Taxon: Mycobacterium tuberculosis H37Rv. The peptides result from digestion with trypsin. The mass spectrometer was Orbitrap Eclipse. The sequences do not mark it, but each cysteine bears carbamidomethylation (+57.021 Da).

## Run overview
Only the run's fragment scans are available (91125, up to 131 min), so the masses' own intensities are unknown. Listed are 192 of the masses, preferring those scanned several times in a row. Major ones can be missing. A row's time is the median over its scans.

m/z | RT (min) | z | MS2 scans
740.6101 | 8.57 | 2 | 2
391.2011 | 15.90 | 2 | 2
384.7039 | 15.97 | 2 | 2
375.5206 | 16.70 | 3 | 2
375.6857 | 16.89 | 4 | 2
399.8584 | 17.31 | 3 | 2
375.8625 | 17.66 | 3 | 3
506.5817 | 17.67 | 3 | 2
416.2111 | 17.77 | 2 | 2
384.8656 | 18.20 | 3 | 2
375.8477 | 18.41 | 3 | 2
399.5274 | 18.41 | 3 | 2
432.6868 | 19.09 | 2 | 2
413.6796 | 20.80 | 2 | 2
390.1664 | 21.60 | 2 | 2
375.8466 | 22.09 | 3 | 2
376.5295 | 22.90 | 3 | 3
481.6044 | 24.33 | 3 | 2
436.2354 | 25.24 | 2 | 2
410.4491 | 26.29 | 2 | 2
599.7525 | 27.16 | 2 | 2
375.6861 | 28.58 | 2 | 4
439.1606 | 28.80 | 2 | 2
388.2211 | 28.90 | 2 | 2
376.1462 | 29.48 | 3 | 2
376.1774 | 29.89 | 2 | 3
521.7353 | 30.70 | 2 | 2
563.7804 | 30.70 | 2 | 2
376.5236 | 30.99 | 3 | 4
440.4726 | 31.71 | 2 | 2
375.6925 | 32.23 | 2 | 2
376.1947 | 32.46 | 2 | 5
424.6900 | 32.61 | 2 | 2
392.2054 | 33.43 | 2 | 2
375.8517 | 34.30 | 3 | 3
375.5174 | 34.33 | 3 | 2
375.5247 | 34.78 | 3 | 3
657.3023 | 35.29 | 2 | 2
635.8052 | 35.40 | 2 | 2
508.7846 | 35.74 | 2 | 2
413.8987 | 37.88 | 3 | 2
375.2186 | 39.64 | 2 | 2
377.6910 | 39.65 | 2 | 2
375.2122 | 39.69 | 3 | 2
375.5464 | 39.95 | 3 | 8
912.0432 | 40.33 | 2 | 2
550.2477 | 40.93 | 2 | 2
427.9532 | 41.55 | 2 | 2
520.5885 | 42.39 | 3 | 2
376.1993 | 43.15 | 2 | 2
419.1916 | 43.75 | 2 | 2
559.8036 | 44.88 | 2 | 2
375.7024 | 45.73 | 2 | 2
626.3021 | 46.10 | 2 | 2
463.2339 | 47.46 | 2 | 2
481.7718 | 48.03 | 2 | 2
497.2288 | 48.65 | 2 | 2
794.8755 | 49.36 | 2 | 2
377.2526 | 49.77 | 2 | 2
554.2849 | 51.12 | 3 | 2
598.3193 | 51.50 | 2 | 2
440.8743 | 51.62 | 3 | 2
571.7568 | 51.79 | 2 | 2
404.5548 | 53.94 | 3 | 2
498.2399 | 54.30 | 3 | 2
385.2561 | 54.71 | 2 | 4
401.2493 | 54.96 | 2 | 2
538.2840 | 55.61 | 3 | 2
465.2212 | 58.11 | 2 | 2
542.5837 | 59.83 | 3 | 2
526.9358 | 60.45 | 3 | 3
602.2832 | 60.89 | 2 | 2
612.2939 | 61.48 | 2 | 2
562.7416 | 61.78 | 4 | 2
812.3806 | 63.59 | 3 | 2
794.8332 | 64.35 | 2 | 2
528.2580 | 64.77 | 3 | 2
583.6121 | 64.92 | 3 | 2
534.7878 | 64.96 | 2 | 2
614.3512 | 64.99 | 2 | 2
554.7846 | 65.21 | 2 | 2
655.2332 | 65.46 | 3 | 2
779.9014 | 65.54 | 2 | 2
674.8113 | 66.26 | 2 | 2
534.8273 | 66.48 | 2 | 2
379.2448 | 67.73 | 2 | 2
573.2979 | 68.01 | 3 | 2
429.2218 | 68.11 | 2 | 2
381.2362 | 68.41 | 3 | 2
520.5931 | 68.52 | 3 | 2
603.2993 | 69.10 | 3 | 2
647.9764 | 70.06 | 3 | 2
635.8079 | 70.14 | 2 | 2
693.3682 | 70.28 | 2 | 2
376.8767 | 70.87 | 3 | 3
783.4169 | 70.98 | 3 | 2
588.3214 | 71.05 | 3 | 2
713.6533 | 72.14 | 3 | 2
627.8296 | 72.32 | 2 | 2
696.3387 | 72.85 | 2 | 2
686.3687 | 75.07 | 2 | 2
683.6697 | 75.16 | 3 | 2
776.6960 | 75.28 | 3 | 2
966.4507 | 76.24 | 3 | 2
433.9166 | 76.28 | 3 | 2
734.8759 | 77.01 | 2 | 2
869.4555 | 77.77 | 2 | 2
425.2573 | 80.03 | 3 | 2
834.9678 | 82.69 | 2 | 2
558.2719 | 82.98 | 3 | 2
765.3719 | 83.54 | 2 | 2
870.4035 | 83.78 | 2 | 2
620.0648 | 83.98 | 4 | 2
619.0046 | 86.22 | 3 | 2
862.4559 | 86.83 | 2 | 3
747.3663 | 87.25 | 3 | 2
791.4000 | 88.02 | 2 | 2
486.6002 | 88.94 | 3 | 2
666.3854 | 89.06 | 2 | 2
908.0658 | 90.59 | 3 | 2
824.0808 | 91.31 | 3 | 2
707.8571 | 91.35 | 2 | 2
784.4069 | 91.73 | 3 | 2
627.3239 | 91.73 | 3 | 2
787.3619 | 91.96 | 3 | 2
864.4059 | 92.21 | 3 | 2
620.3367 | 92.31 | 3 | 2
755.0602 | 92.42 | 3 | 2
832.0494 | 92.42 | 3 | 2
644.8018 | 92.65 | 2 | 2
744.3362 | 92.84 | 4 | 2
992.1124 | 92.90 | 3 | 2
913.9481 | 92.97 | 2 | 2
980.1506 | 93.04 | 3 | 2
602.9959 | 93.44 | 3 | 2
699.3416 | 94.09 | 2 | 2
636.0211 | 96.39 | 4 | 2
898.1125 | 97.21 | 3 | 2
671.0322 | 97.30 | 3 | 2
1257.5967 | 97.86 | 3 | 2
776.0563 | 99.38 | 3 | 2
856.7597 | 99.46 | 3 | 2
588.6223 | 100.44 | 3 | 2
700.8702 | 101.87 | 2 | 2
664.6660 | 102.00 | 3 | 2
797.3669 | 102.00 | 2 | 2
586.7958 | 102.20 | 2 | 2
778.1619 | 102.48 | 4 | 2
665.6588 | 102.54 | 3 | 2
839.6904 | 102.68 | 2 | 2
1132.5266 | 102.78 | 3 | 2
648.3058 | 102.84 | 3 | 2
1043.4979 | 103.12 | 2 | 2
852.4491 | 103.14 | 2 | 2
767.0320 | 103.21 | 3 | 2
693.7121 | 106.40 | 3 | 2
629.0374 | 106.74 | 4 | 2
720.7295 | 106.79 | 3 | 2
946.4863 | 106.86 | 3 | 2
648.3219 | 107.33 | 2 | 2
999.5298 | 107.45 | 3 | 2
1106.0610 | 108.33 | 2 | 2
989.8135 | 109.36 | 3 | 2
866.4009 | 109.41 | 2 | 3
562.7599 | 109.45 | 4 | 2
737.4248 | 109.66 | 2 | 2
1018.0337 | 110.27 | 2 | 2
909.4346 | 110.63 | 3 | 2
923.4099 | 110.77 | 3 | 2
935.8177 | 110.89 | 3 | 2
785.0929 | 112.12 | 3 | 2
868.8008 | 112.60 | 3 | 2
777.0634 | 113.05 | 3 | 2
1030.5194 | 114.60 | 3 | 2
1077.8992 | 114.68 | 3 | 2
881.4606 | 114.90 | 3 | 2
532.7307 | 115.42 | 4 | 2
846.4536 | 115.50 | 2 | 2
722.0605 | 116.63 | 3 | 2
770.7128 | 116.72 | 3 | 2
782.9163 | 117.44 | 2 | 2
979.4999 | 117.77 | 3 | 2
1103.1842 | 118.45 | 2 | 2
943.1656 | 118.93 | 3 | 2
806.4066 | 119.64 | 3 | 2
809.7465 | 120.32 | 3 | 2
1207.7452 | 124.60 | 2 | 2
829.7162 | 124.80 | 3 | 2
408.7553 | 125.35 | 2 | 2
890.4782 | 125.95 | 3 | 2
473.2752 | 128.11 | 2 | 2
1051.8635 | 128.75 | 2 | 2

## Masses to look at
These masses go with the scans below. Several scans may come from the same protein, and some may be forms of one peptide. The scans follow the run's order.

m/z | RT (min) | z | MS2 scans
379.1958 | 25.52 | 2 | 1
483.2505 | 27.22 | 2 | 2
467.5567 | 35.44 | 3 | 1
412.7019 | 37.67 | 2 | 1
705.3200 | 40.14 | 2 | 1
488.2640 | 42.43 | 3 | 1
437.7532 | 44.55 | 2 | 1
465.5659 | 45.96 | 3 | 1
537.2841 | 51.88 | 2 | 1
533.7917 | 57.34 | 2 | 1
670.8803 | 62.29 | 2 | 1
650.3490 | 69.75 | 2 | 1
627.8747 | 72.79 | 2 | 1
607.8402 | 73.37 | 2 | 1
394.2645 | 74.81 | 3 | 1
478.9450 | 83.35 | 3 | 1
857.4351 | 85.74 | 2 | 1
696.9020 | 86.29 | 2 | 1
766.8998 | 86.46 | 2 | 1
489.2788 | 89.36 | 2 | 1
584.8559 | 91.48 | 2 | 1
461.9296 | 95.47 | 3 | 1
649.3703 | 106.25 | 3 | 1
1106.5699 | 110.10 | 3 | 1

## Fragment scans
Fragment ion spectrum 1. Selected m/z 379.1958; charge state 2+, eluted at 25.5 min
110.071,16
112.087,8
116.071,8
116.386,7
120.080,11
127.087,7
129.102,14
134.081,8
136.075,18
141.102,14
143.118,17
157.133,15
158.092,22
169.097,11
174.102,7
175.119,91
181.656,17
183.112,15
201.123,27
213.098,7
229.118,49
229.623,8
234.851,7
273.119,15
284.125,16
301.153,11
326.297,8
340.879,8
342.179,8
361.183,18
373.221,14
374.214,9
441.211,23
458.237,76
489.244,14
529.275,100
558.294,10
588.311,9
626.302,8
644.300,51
Peak labels: 175.119 -> y(1) +R, 361.183 -> y(3) +AD, 458.237 -> y(4) +P, 229.623 -> y(4)^2, 529.275 -> y(5) +A, 644.300 -> y(6) +D, 229.118 -> b(2) +ID, 158.092 -> y(1)-17, 273.119 -> y(2)-17, 441.211 -> y(4)-17, 201.123 -> a(2), 141.102 -> internal AP-28, 169.097 -> internal AP, 284.125 -> internal DAP, 112.087 -> immonium R-17
Possible identities:
1) IDAPADR - near certain, 99%

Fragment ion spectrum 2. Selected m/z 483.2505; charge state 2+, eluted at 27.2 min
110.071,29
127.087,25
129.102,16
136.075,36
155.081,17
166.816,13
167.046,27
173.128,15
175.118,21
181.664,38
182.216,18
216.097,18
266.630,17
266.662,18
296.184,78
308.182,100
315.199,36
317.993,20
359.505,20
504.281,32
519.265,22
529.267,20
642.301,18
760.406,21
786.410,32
Peak labels: no ion series assigned
Possible identities: unassigned

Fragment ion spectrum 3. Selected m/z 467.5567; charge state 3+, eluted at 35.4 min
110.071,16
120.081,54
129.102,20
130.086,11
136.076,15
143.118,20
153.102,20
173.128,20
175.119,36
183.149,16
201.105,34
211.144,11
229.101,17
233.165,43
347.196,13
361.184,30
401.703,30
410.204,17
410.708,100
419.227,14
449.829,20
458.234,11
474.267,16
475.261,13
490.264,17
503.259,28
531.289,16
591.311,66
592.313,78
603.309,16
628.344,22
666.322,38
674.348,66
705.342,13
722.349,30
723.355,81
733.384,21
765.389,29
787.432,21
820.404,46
Peak labels: 175.119 -> y(1) +R, 361.184 -> y(3) +AD, 531.289 -> y(5) +AV, 628.344 -> y(6) +P, 110.071 -> immonium H, 120.081 -> immonium F
Possible identities:
1) HFTENGSPAVADR - very likely, 90%
Looks chimeric with: LPMTAGSGAK, charge 2, m/z 466.75; its peaks: 211.144 -> b(2), 419.227 -> y(5), 490.264 -> y(6), 591.311 -> y(7), 722.349 -> y(8)

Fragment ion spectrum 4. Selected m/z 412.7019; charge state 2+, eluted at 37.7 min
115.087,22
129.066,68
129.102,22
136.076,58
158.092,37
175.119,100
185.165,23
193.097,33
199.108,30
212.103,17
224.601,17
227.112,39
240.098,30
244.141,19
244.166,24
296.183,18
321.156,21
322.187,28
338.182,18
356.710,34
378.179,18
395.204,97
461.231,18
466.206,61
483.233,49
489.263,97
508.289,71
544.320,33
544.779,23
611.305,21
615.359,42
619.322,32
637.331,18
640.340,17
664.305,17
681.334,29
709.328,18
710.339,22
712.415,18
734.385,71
Peak labels: no ion series assigned
Possible identities: unassigned

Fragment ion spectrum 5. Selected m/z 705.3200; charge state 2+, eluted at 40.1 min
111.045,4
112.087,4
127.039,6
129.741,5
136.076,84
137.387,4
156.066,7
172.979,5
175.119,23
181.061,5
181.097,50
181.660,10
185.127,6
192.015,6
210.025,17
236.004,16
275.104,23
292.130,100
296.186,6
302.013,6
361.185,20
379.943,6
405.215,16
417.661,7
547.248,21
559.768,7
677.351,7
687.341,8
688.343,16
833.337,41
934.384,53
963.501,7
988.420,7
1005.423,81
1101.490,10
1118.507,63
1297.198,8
Peak labels: 175.119 -> y(1) +R, 361.185 -> y(3) +AD, 547.248 -> y(5) +AD, 833.337 -> y(8) +GND, 934.384 -> y(9) +T, 1005.423 -> y(10) +A, 1118.507 -> y(11) +I, 292.130 -> b(2) +YQ, 405.215 -> b(3) +I, 1101.490 -> y(11)-17, 275.104 -> b(2)-17, 185.127 -> internal IA, 112.087 -> immonium R-17, 136.076 -> immonium Y
Possible identities:
1) YQIATGNDADADR - near certain, 99%

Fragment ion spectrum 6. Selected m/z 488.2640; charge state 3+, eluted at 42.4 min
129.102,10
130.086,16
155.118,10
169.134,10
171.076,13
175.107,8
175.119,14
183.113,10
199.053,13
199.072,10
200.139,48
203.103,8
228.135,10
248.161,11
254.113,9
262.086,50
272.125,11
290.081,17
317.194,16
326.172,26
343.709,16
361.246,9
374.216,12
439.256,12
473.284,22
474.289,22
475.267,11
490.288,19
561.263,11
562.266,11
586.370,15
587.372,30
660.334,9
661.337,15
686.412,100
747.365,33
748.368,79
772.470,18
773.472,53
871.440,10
Peak labels: 175.119 -> y(1) +R, 475.267 -> y(4) +QTA
Possible identities:
1) GPQHLVEVQQTAR - toss-up, 60%
Looks chimeric with: NLSVEDAAR, charge 2, m/z 487.75; its peaks: 228.135 -> b(2), 317.194 -> y(3), 561.263 -> y(5), 660.334 -> y(6), 747.365 -> y(7)

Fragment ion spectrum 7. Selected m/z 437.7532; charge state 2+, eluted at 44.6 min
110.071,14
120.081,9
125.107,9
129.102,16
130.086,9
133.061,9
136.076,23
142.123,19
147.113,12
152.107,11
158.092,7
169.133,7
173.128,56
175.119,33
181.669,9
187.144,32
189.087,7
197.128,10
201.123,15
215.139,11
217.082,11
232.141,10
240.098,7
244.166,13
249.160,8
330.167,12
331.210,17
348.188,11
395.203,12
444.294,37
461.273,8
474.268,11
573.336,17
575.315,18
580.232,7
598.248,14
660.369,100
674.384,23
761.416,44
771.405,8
Peak labels: 175.119 -> y(1) +R, 232.141 -> y(2) +G, 331.210 -> y(3) +V, 444.294 -> y(4) +L, 573.336 -> y(5) +E, 660.369 -> y(6) +S, 761.416 -> y(7) +T, 215.139 -> b(2) +LT, 158.092 -> y(1)-17, 197.128 -> b(2)-18, 187.144 -> a(2), 189.087 -> internal TS, 217.082 -> internal SE, 330.167 -> internal SEL
Possible identities:
1) LTSELVGR - near certain, 99%

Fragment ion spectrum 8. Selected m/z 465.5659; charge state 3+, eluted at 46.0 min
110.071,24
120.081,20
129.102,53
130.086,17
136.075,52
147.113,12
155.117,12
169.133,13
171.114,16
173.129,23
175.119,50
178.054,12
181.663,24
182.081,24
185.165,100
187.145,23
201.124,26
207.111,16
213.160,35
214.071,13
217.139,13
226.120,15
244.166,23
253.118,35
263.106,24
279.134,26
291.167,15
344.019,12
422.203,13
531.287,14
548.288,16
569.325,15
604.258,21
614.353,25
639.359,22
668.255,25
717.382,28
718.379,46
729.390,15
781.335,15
Peak labels: 147.113 -> y(1) +K, 668.255 -> y(6), 781.335 -> y(7) +I, 614.353 -> b(6), 129.102 -> y(1)-18, 130.086 -> y(1)-17, 604.258 -> y(6)-64, 226.120 -> b(2)-18
Possible identities:
1) KDSIAVISM(+15.99)DDGK - very likely, 90%

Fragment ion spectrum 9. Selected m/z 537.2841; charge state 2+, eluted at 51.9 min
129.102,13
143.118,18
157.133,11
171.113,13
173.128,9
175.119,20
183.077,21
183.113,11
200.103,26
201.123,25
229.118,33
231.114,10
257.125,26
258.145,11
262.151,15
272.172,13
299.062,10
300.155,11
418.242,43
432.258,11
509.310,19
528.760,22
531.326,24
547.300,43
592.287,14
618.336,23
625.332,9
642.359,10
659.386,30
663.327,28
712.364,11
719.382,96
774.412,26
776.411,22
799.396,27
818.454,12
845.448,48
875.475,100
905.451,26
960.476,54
Peak labels: 175.119 -> y(1) +R, 262.151 -> y(2) +S, 418.242 -> y(4) +GV, 531.326 -> y(5) +L, 659.386 -> y(6) +Q, 774.412 -> y(7) +D, 845.448 -> y(8) +A, 960.476 -> y(9) +D, 229.118 -> b(2) +ID, 300.155 -> b(3) +A, 642.359 -> y(6)-17, 201.123 -> a(2)
Possible identities:
1) IDADQLGVSR - near certain, 99%

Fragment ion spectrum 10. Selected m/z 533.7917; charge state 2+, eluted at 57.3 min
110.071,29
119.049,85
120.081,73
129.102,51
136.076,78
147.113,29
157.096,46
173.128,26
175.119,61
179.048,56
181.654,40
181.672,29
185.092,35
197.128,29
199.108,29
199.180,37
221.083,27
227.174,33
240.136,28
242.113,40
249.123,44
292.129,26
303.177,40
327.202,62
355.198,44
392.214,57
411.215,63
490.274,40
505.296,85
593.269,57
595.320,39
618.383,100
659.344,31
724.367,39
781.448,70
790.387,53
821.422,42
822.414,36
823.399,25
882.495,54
Peak labels: 147.113 -> y(1) +K, 392.214 -> y(4) +SAS, 505.296 -> y(5) +I, 618.383 -> y(6) +L, 781.448 -> y(7) +Y, 882.495 -> y(8) +T, 490.274 -> y(9)^2 +P, 185.092 -> b(2) +SP, 129.102 -> y(1)-18, 157.096 -> a(2), 136.076 -> immonium Y
Possible identities:
1) SPTYLISASK - near certain, 99%

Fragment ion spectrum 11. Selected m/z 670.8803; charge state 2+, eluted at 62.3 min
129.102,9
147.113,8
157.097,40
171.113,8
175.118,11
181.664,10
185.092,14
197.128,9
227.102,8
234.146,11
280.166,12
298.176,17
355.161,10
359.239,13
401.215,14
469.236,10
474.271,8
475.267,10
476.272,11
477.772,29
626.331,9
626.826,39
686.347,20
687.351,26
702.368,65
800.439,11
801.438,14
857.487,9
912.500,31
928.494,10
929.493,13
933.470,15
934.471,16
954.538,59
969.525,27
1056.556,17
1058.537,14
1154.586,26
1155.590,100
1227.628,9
Peak labels: 147.113 -> y(1) +K, 857.487 -> y(10), 954.538 -> y(11) +P, 477.772 -> y(11)^2, 129.102 -> y(1)-18, 197.128 -> b(2)-18, 298.176 -> b(3)-18
Possible identities:
1) LTTAPGNGAALGGLK - toss-up, 60%

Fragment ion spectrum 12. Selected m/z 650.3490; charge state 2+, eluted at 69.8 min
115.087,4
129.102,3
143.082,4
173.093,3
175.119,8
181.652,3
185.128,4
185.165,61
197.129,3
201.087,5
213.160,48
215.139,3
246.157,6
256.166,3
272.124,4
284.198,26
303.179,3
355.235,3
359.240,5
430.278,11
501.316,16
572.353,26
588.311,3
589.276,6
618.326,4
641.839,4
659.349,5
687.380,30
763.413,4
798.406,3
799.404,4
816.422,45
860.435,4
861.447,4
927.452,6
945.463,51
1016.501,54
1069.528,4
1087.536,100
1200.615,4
Peak labels: 175.119 -> y(1) +R, 246.157 -> y(2) +A, 359.240 -> y(3) +L, 430.278 -> y(4) +A, 501.316 -> y(5) +A, 572.353 -> y(6) +A, 687.380 -> y(7) +D, 816.422 -> y(8) +E, 945.463 -> y(9) +E, 1016.501 -> y(10) +A, 1087.536 -> y(11) +A, 1200.615 -> y(12) +L, 213.160 -> b(2) +VL, 284.198 -> b(3) +A, 355.235 -> b(4) +A, 798.406 -> y(8)-18, 799.404 -> y(8)-17, 927.452 -> y(9)-18, 1069.528 -> y(11)-18, 185.165 -> a(2), 641.839 -> prec-17^2, 115.087 -> internal AA-28, 143.082 -> internal AA, 173.093 -> internal AE-28, 185.128 -> internal LA, 201.087 -> internal AE, 256.166 -> internal LAA, 272.124 -> internal AAE
Possible identities:
1) VLAAEEDAAALAR - near certain, 99%

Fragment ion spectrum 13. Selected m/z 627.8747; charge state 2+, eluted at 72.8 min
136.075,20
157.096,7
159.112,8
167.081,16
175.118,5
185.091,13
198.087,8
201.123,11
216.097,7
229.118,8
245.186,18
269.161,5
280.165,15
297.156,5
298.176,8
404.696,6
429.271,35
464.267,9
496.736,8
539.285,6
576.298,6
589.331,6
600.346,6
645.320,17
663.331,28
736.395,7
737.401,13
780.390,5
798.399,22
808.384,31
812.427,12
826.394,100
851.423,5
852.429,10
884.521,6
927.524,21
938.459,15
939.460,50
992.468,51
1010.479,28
Peak labels: no ion series assigned
Possible identities:
1) ITANGPLAVVATK - toss-up, 60%
Looks chimeric with: GASVSDFAEITR, charge 2, m/z 626.81; its peaks: 175.118 -> y(1), 216.097 -> b(3), 589.331 -> y(5), 736.395 -> y(6), 851.423 -> y(7), 938.459 -> y(8)

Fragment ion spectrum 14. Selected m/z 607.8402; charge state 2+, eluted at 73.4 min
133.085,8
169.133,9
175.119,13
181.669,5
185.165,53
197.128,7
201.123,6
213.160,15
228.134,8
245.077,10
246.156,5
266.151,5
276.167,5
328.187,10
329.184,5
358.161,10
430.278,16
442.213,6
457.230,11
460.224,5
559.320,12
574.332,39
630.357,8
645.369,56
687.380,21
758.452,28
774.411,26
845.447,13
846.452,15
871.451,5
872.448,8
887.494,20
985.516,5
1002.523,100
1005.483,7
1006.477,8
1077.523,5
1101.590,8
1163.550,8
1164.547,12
Peak labels: 175.119 -> y(1) +R, 276.167 -> y(2) +T, 574.332 -> y(5) +GQL, 645.369 -> y(6) +A, 758.452 -> y(7) +L, 887.494 -> y(8) +E, 1002.523 -> y(9) +D, 1101.590 -> y(10) +V, 213.160 -> b(2) +LV, 328.187 -> b(3) +D, 457.230 -> b(4) +E, 185.165 -> a(2), 245.077 -> internal DE, 358.161 -> internal DEL
Possible identities:
1) LVDELAGQLTR - near certain, 99%
Looks chimeric with: AGVMTPVSACASGAEAIAR, charge 3, m/z 606.97; its peaks: 228.134 -> b(3), 246.156 -> y(2), 430.278 -> y(4), 460.224 -> b(5), 559.320 -> y(5), 630.357 -> y(6), 687.380 -> y(7), 774.411 -> y(8), 845.447 -> y(9), 1005.483 -> y(10), 1163.550 -> y(12)

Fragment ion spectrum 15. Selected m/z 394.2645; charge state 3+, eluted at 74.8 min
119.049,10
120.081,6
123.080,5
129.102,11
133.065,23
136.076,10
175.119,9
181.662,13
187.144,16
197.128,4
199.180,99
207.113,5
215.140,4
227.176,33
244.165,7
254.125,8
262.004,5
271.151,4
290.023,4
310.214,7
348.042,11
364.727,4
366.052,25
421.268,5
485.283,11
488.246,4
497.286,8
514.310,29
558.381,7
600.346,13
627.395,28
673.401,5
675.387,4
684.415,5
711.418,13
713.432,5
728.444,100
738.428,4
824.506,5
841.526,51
Peak labels: 244.165 -> y(2) +PK, 514.310 -> y(4) +NR, 627.395 -> y(5) +I, 728.444 -> y(6) +T, 364.727 -> y(6)^2, 841.526 -> y(7) +I, 421.268 -> y(7)^2, 227.176 -> b(2) +IL, 129.102 -> y(1)-18, 497.286 -> y(4)-17, 711.418 -> y(6)-17, 824.506 -> y(7)-17, 199.180 -> a(2), 187.144 -> internal IT-28, 197.128 -> internal IT-18, 215.140 -> internal IT, 271.151 -> internal NR, 485.283 -> internal TINR
Possible identities:
1) ILIITINRPK - near certain, 99%

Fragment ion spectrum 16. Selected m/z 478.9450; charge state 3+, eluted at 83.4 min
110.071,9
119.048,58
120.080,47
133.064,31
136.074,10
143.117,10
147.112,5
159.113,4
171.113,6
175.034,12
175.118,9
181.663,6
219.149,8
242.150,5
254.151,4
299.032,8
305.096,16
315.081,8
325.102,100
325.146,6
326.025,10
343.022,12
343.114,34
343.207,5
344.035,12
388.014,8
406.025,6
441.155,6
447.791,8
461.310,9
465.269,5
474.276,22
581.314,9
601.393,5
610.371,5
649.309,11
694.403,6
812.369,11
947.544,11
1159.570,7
Peak labels: 175.118 -> y(1) +R, 343.207 -> y(3) +PA, 581.314 -> y(5) +HT, 694.403 -> y(6) +I, 947.544 -> y(9) +PGV, 474.276 -> y(9)^2, 465.269 -> y(9)-18^2, 219.149 -> a(2), 242.150 -> internal AGL, 254.151 -> internal PGV, 110.071 -> immonium H, 120.080 -> immonium F
Possible identities:
1) VFAGLPGVIHTPAR - very likely, 90%

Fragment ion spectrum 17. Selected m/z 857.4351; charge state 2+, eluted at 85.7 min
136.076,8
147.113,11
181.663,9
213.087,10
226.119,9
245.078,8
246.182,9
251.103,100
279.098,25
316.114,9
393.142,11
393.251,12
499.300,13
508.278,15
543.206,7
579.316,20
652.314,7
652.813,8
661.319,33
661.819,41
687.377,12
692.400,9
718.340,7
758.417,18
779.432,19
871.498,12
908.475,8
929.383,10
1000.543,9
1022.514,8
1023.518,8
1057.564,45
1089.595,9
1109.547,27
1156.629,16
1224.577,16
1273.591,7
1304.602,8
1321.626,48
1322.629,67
Peak labels: 499.300 -> y(4), 687.377 -> y(6) +ST, 758.417 -> y(7) +A, 871.498 -> y(8) +I, 1000.543 -> y(9) +E, 1057.564 -> y(10) +G, 1156.629 -> y(11) +V
Possible identities:
1) ELDEAVGEIASTPLNR - very likely, 90%
Looks chimeric with: DYNPDSNESLADFVK, charge 2, m/z 857.38; its peaks: 147.113 -> y(1), 246.182 -> y(2), 279.098 -> b(2), 393.142 -> b(3), 393.251 -> y(3), 508.278 -> y(4), 579.316 -> y(5), 692.400 -> y(6), 779.432 -> y(7), 908.475 -> y(8), 1022.514 -> y(9), 1109.547 -> y(10), 1224.577 -> y(11), 1321.626 -> y(12)

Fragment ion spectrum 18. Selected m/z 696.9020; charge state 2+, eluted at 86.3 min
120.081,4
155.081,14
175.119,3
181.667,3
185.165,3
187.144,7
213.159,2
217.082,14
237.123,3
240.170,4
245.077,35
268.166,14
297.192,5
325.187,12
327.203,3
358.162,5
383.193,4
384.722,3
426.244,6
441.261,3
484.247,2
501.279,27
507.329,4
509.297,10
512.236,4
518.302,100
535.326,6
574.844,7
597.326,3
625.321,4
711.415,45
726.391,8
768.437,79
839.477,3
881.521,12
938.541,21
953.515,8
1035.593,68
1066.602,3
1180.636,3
Peak labels: 175.119 -> y(1) +R, 426.244 -> y(4) +PGP, 726.391 -> y(7) +SNV, 839.477 -> y(8) +I, 953.515 -> y(9) +N, 1066.602 -> y(10) +L, 1180.636 -> y(11) +N, 213.159 -> b(2) +VL, 327.203 -> b(3) +N, 185.165 -> a(2)
Possible identities:
1) VLNLNISNVPGPR - very likely, 90%
Looks chimeric with: DELPGLGPLPATGR, charge 2, m/z 696.88; its peaks: 245.077 -> b(2), 358.162 -> b(3), 501.279 -> y(5), 512.236 -> b(5), 625.321 -> b(6), 711.415 -> y(7), 768.437 -> y(8), 881.521 -> y(9), 938.541 -> y(10), 1035.593 -> y(11)

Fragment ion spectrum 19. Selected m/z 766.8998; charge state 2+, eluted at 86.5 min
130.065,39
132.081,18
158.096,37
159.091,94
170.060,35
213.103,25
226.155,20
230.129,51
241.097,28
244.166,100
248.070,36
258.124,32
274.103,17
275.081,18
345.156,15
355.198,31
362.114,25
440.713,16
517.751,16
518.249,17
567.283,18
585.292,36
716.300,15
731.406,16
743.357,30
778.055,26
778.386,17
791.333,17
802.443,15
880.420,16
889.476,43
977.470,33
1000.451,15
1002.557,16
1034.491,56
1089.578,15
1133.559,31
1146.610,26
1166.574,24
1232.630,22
Peak labels: 731.406 -> y(7), 802.443 -> y(8) +A, 889.476 -> y(9) +S, 1002.557 -> y(10) +L, 1146.610 -> y(12) +GS, 274.103 -> b(3) +TGD
Possible identities:
1) TGDLGSLSAAGDLSIR - very likely, 90%
Looks chimeric with: WASCNIFSTQDHAAAAVVVGPHGTPDEPK, charge 4, m/z 766.37; its peaks: 244.166 -> y(2), 258.124 -> b(2), 345.156 -> b(3), 585.292 -> y(5), 743.357 -> y(7), 880.420 -> y(8), 977.470 -> y(9), 1034.491 -> y(10), 1133.559 -> y(11), 1232.630 -> y(12)

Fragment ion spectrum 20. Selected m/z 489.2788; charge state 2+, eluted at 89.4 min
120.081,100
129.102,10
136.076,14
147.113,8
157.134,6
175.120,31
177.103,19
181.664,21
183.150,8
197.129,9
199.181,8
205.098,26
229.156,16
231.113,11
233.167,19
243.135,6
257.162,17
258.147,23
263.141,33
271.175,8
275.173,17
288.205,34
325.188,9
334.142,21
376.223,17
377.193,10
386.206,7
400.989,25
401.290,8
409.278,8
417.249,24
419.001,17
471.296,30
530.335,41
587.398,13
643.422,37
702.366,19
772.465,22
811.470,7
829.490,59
Peak labels: 175.120 -> y(1) +R, 288.205 -> y(2) +L, 401.290 -> y(3) +I, 530.335 -> y(4) +E, 643.422 -> y(5) +L, 334.142 -> b(3) +MTT, 271.175 -> y(2)-17, 257.162 -> y(4)-17^2, 205.098 -> a(2)
Possible identities:
1) MTTLEILR selected as M+1 - near certain, 99%

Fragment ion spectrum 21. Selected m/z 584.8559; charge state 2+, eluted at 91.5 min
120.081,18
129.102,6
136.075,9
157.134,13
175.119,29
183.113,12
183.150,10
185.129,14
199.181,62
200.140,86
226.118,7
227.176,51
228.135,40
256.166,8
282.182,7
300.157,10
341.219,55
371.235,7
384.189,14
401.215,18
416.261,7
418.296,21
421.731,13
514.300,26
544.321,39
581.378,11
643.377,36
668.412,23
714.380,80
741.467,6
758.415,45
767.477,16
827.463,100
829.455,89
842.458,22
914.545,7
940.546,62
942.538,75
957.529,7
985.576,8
Peak labels: 175.119 -> y(1) +R, 416.261 -> y(4) +GLA, 544.321 -> y(6) +GA, 758.415 -> y(8) +DV, 829.455 -> y(9) +A, 942.538 -> y(10) +I, 227.176 -> b(2) +LL, 199.181 -> a(2), 228.135 -> internal VGA, 300.157 -> internal IAD
Possible identities:
1) LLIADVGAGLAR - near certain, 99%
Looks chimeric with: LAAFVSPIPVR, charge 2, m/z 585.36; its peaks: 185.129 -> b(2), 256.166 -> b(3), 581.378 -> y(5), 668.412 -> y(6), 767.477 -> y(7), 914.545 -> y(8)

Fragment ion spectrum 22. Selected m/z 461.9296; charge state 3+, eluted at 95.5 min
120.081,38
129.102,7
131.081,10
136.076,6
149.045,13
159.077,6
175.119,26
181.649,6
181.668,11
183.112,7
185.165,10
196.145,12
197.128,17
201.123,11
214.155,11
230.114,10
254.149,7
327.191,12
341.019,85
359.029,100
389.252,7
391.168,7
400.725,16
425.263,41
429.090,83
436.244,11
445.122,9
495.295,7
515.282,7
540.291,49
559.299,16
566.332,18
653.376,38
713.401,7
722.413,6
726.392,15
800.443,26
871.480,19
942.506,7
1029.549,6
Peak labels: 175.119 -> y(1) +R, 425.263 -> y(3) +HL, 540.291 -> y(4) +D, 653.376 -> y(5) +I, 327.191 -> y(5)^2, 800.443 -> y(6) +F, 400.725 -> y(6)^2, 871.480 -> y(7) +A, 436.244 -> y(7)^2, 1029.549 -> y(9) +SA, 515.282 -> y(9)^2, 495.295 -> b(5)-18, 566.332 -> b(6)-18, 713.401 -> b(7)-18, 214.155 -> a(2), 131.081 -> internal SA-28, 159.077 -> internal SA, 183.112 -> internal LS-18, 201.123 -> internal LS, 230.114 -> internal SAA, 120.081 -> immonium F
Possible identities:
1) QLLSAAFIDHLR - near certain, 99%

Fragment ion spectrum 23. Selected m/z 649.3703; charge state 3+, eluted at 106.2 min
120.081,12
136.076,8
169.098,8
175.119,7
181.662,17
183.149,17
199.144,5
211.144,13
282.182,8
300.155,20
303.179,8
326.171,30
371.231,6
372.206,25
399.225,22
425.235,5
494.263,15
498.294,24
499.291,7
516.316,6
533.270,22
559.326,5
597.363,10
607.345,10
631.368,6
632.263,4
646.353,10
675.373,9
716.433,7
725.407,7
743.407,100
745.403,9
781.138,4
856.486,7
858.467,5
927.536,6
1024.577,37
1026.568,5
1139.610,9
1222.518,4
Peak labels: 175.119 -> y(1) +R, 303.179 -> y(2) +Q, 533.270 -> y(4) +TE, 646.353 -> y(5) +I, 743.407 -> y(6) +P, 372.206 -> y(6)^2, 856.486 -> y(7) +L, 927.536 -> y(8) +A, 1024.577 -> y(9) +P, 1139.610 -> y(10) +D, 675.373 -> y(12)^2 +PL, 300.155 -> b(3) +ADL, 399.225 -> b(4) +V, 498.294 -> b(5) +V, 597.363 -> b(6) +V, 371.231 -> a(4), 169.098 -> internal PA, 183.149 -> internal PL-28, 199.144 -> internal VV, 211.144 -> internal PL, 282.182 -> internal PAL, 326.171 -> internal PLD, 494.263 -> internal PLDPA, 607.345 -> internal PLDPAL
Possible identities:
1) ADLVVVPLDPALPITEQR - near certain, 99%

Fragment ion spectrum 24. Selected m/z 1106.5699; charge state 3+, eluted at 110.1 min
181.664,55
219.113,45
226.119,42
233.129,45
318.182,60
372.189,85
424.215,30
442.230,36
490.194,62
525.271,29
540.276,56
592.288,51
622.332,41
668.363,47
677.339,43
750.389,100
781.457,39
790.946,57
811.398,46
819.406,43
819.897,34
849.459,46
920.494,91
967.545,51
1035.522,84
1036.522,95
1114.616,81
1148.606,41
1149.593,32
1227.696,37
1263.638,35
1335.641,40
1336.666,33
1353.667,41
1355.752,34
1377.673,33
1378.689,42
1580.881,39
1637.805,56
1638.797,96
Peak labels: no ion series assigned
Possible identities: none found
Some peaks fit a peptide that may have been co-isolated: GLPSSPGVTGAAAADTIVLPYNDIDAVQQTFAR, charge 3, m/z 1105.90; its peaks: 442.230 -> b(5), 622.332 -> y(5), 750.389 -> y(6), 849.459 -> y(7), 920.494 -> y(8), 1035.522 -> y(9), 1148.606 -> y(10), 1263.638 -> y(11), 1353.667 -> b(16), 1377.673 -> y(12)

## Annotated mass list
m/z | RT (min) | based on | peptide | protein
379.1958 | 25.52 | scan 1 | IDAPADR | pgmA
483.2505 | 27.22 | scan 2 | unlabelled | -
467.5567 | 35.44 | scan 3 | HFTENGSPAVADR | Conserved protein (I6YF16)
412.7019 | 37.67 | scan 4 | unlabelled | -
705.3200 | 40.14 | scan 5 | YQIATGNDADADR | pgmA
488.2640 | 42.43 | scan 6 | GPQHLVEVQQTAR (uncertain) | pgmA, if the peptide is right
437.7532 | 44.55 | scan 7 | LTSELVGR | dgt
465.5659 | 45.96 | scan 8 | KDSIAVISM(+15.99)DDGK | echA3
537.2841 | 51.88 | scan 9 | IDADQLGVSR | dgt
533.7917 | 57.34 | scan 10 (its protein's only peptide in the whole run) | SPTYLISASK | Probable monooxygenase (O53762) (rests on one peptide)
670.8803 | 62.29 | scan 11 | LTTAPGNGAALGGLK (uncertain) | pgmA, if the peptide is right
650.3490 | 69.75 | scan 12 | VLAAEEDAAALAR | dgt
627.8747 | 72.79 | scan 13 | ITANGPLAVVATK (uncertain) | echA1, if the peptide is right
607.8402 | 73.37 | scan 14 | LVDELAGQLTR | fadD7
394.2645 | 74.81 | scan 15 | ILIITINRPK | echA1
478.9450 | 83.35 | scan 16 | VFAGLPGVIHTPAR | Possible exported protein (O06796)
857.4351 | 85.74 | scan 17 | ELDEAVGEIASTPLNR | Rv0221
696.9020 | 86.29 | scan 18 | VLNLNISNVPGPR | Rv0221
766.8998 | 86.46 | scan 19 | TGDLGSLSAAGDLSIR | fadD7
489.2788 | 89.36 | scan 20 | MTTLEILR selected as M+1 | Carboxyltransferase domain-containing protein (P95220)
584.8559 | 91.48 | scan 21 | LLIADVGAGLAR | ppx2
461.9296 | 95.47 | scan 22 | QLLSAAFIDHLR | Rv0221
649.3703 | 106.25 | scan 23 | ADLVVVPLDPALPITEQR | fadD7
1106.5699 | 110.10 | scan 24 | unlabelled | -

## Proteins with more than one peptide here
- Scans 1 and 5: 2 peptides of Probable phosphoglucomutase PgmA (Glucose phosphomutase) (PGM) (pgmA, I6Y2G3). These scans cover residues 299-311 and 451-457 of its 547 residues. Scans 6 and 11 may belong here too.
- Scans 7, 9 and 12: 3 peptides of Deoxyguanosinetriphosphate triphosphohydrolase-like protein (dgt, P9WNY7). These scans cover residues 239-251, 297-304 and 418-427 of its 431 residues.
- Scans 14, 19 and 23: 3 peptides of Probable fatty-acid-CoA ligase FadD7 (Fatty-acid-CoA synthetase) (Fatty-acid-CoA synthase) (fadD7, O07169). These scans cover residues 43-53, 82-99 and 403-418 of its 525 residues.
- Scans 17, 18 and 22: 3 peptides of Putative diacyglycerol O-acyltransferase Rv0221 (Rv0221, P9WKB7). These scans cover residues 98-113, 176-187 and 373-385 of its 469 residues.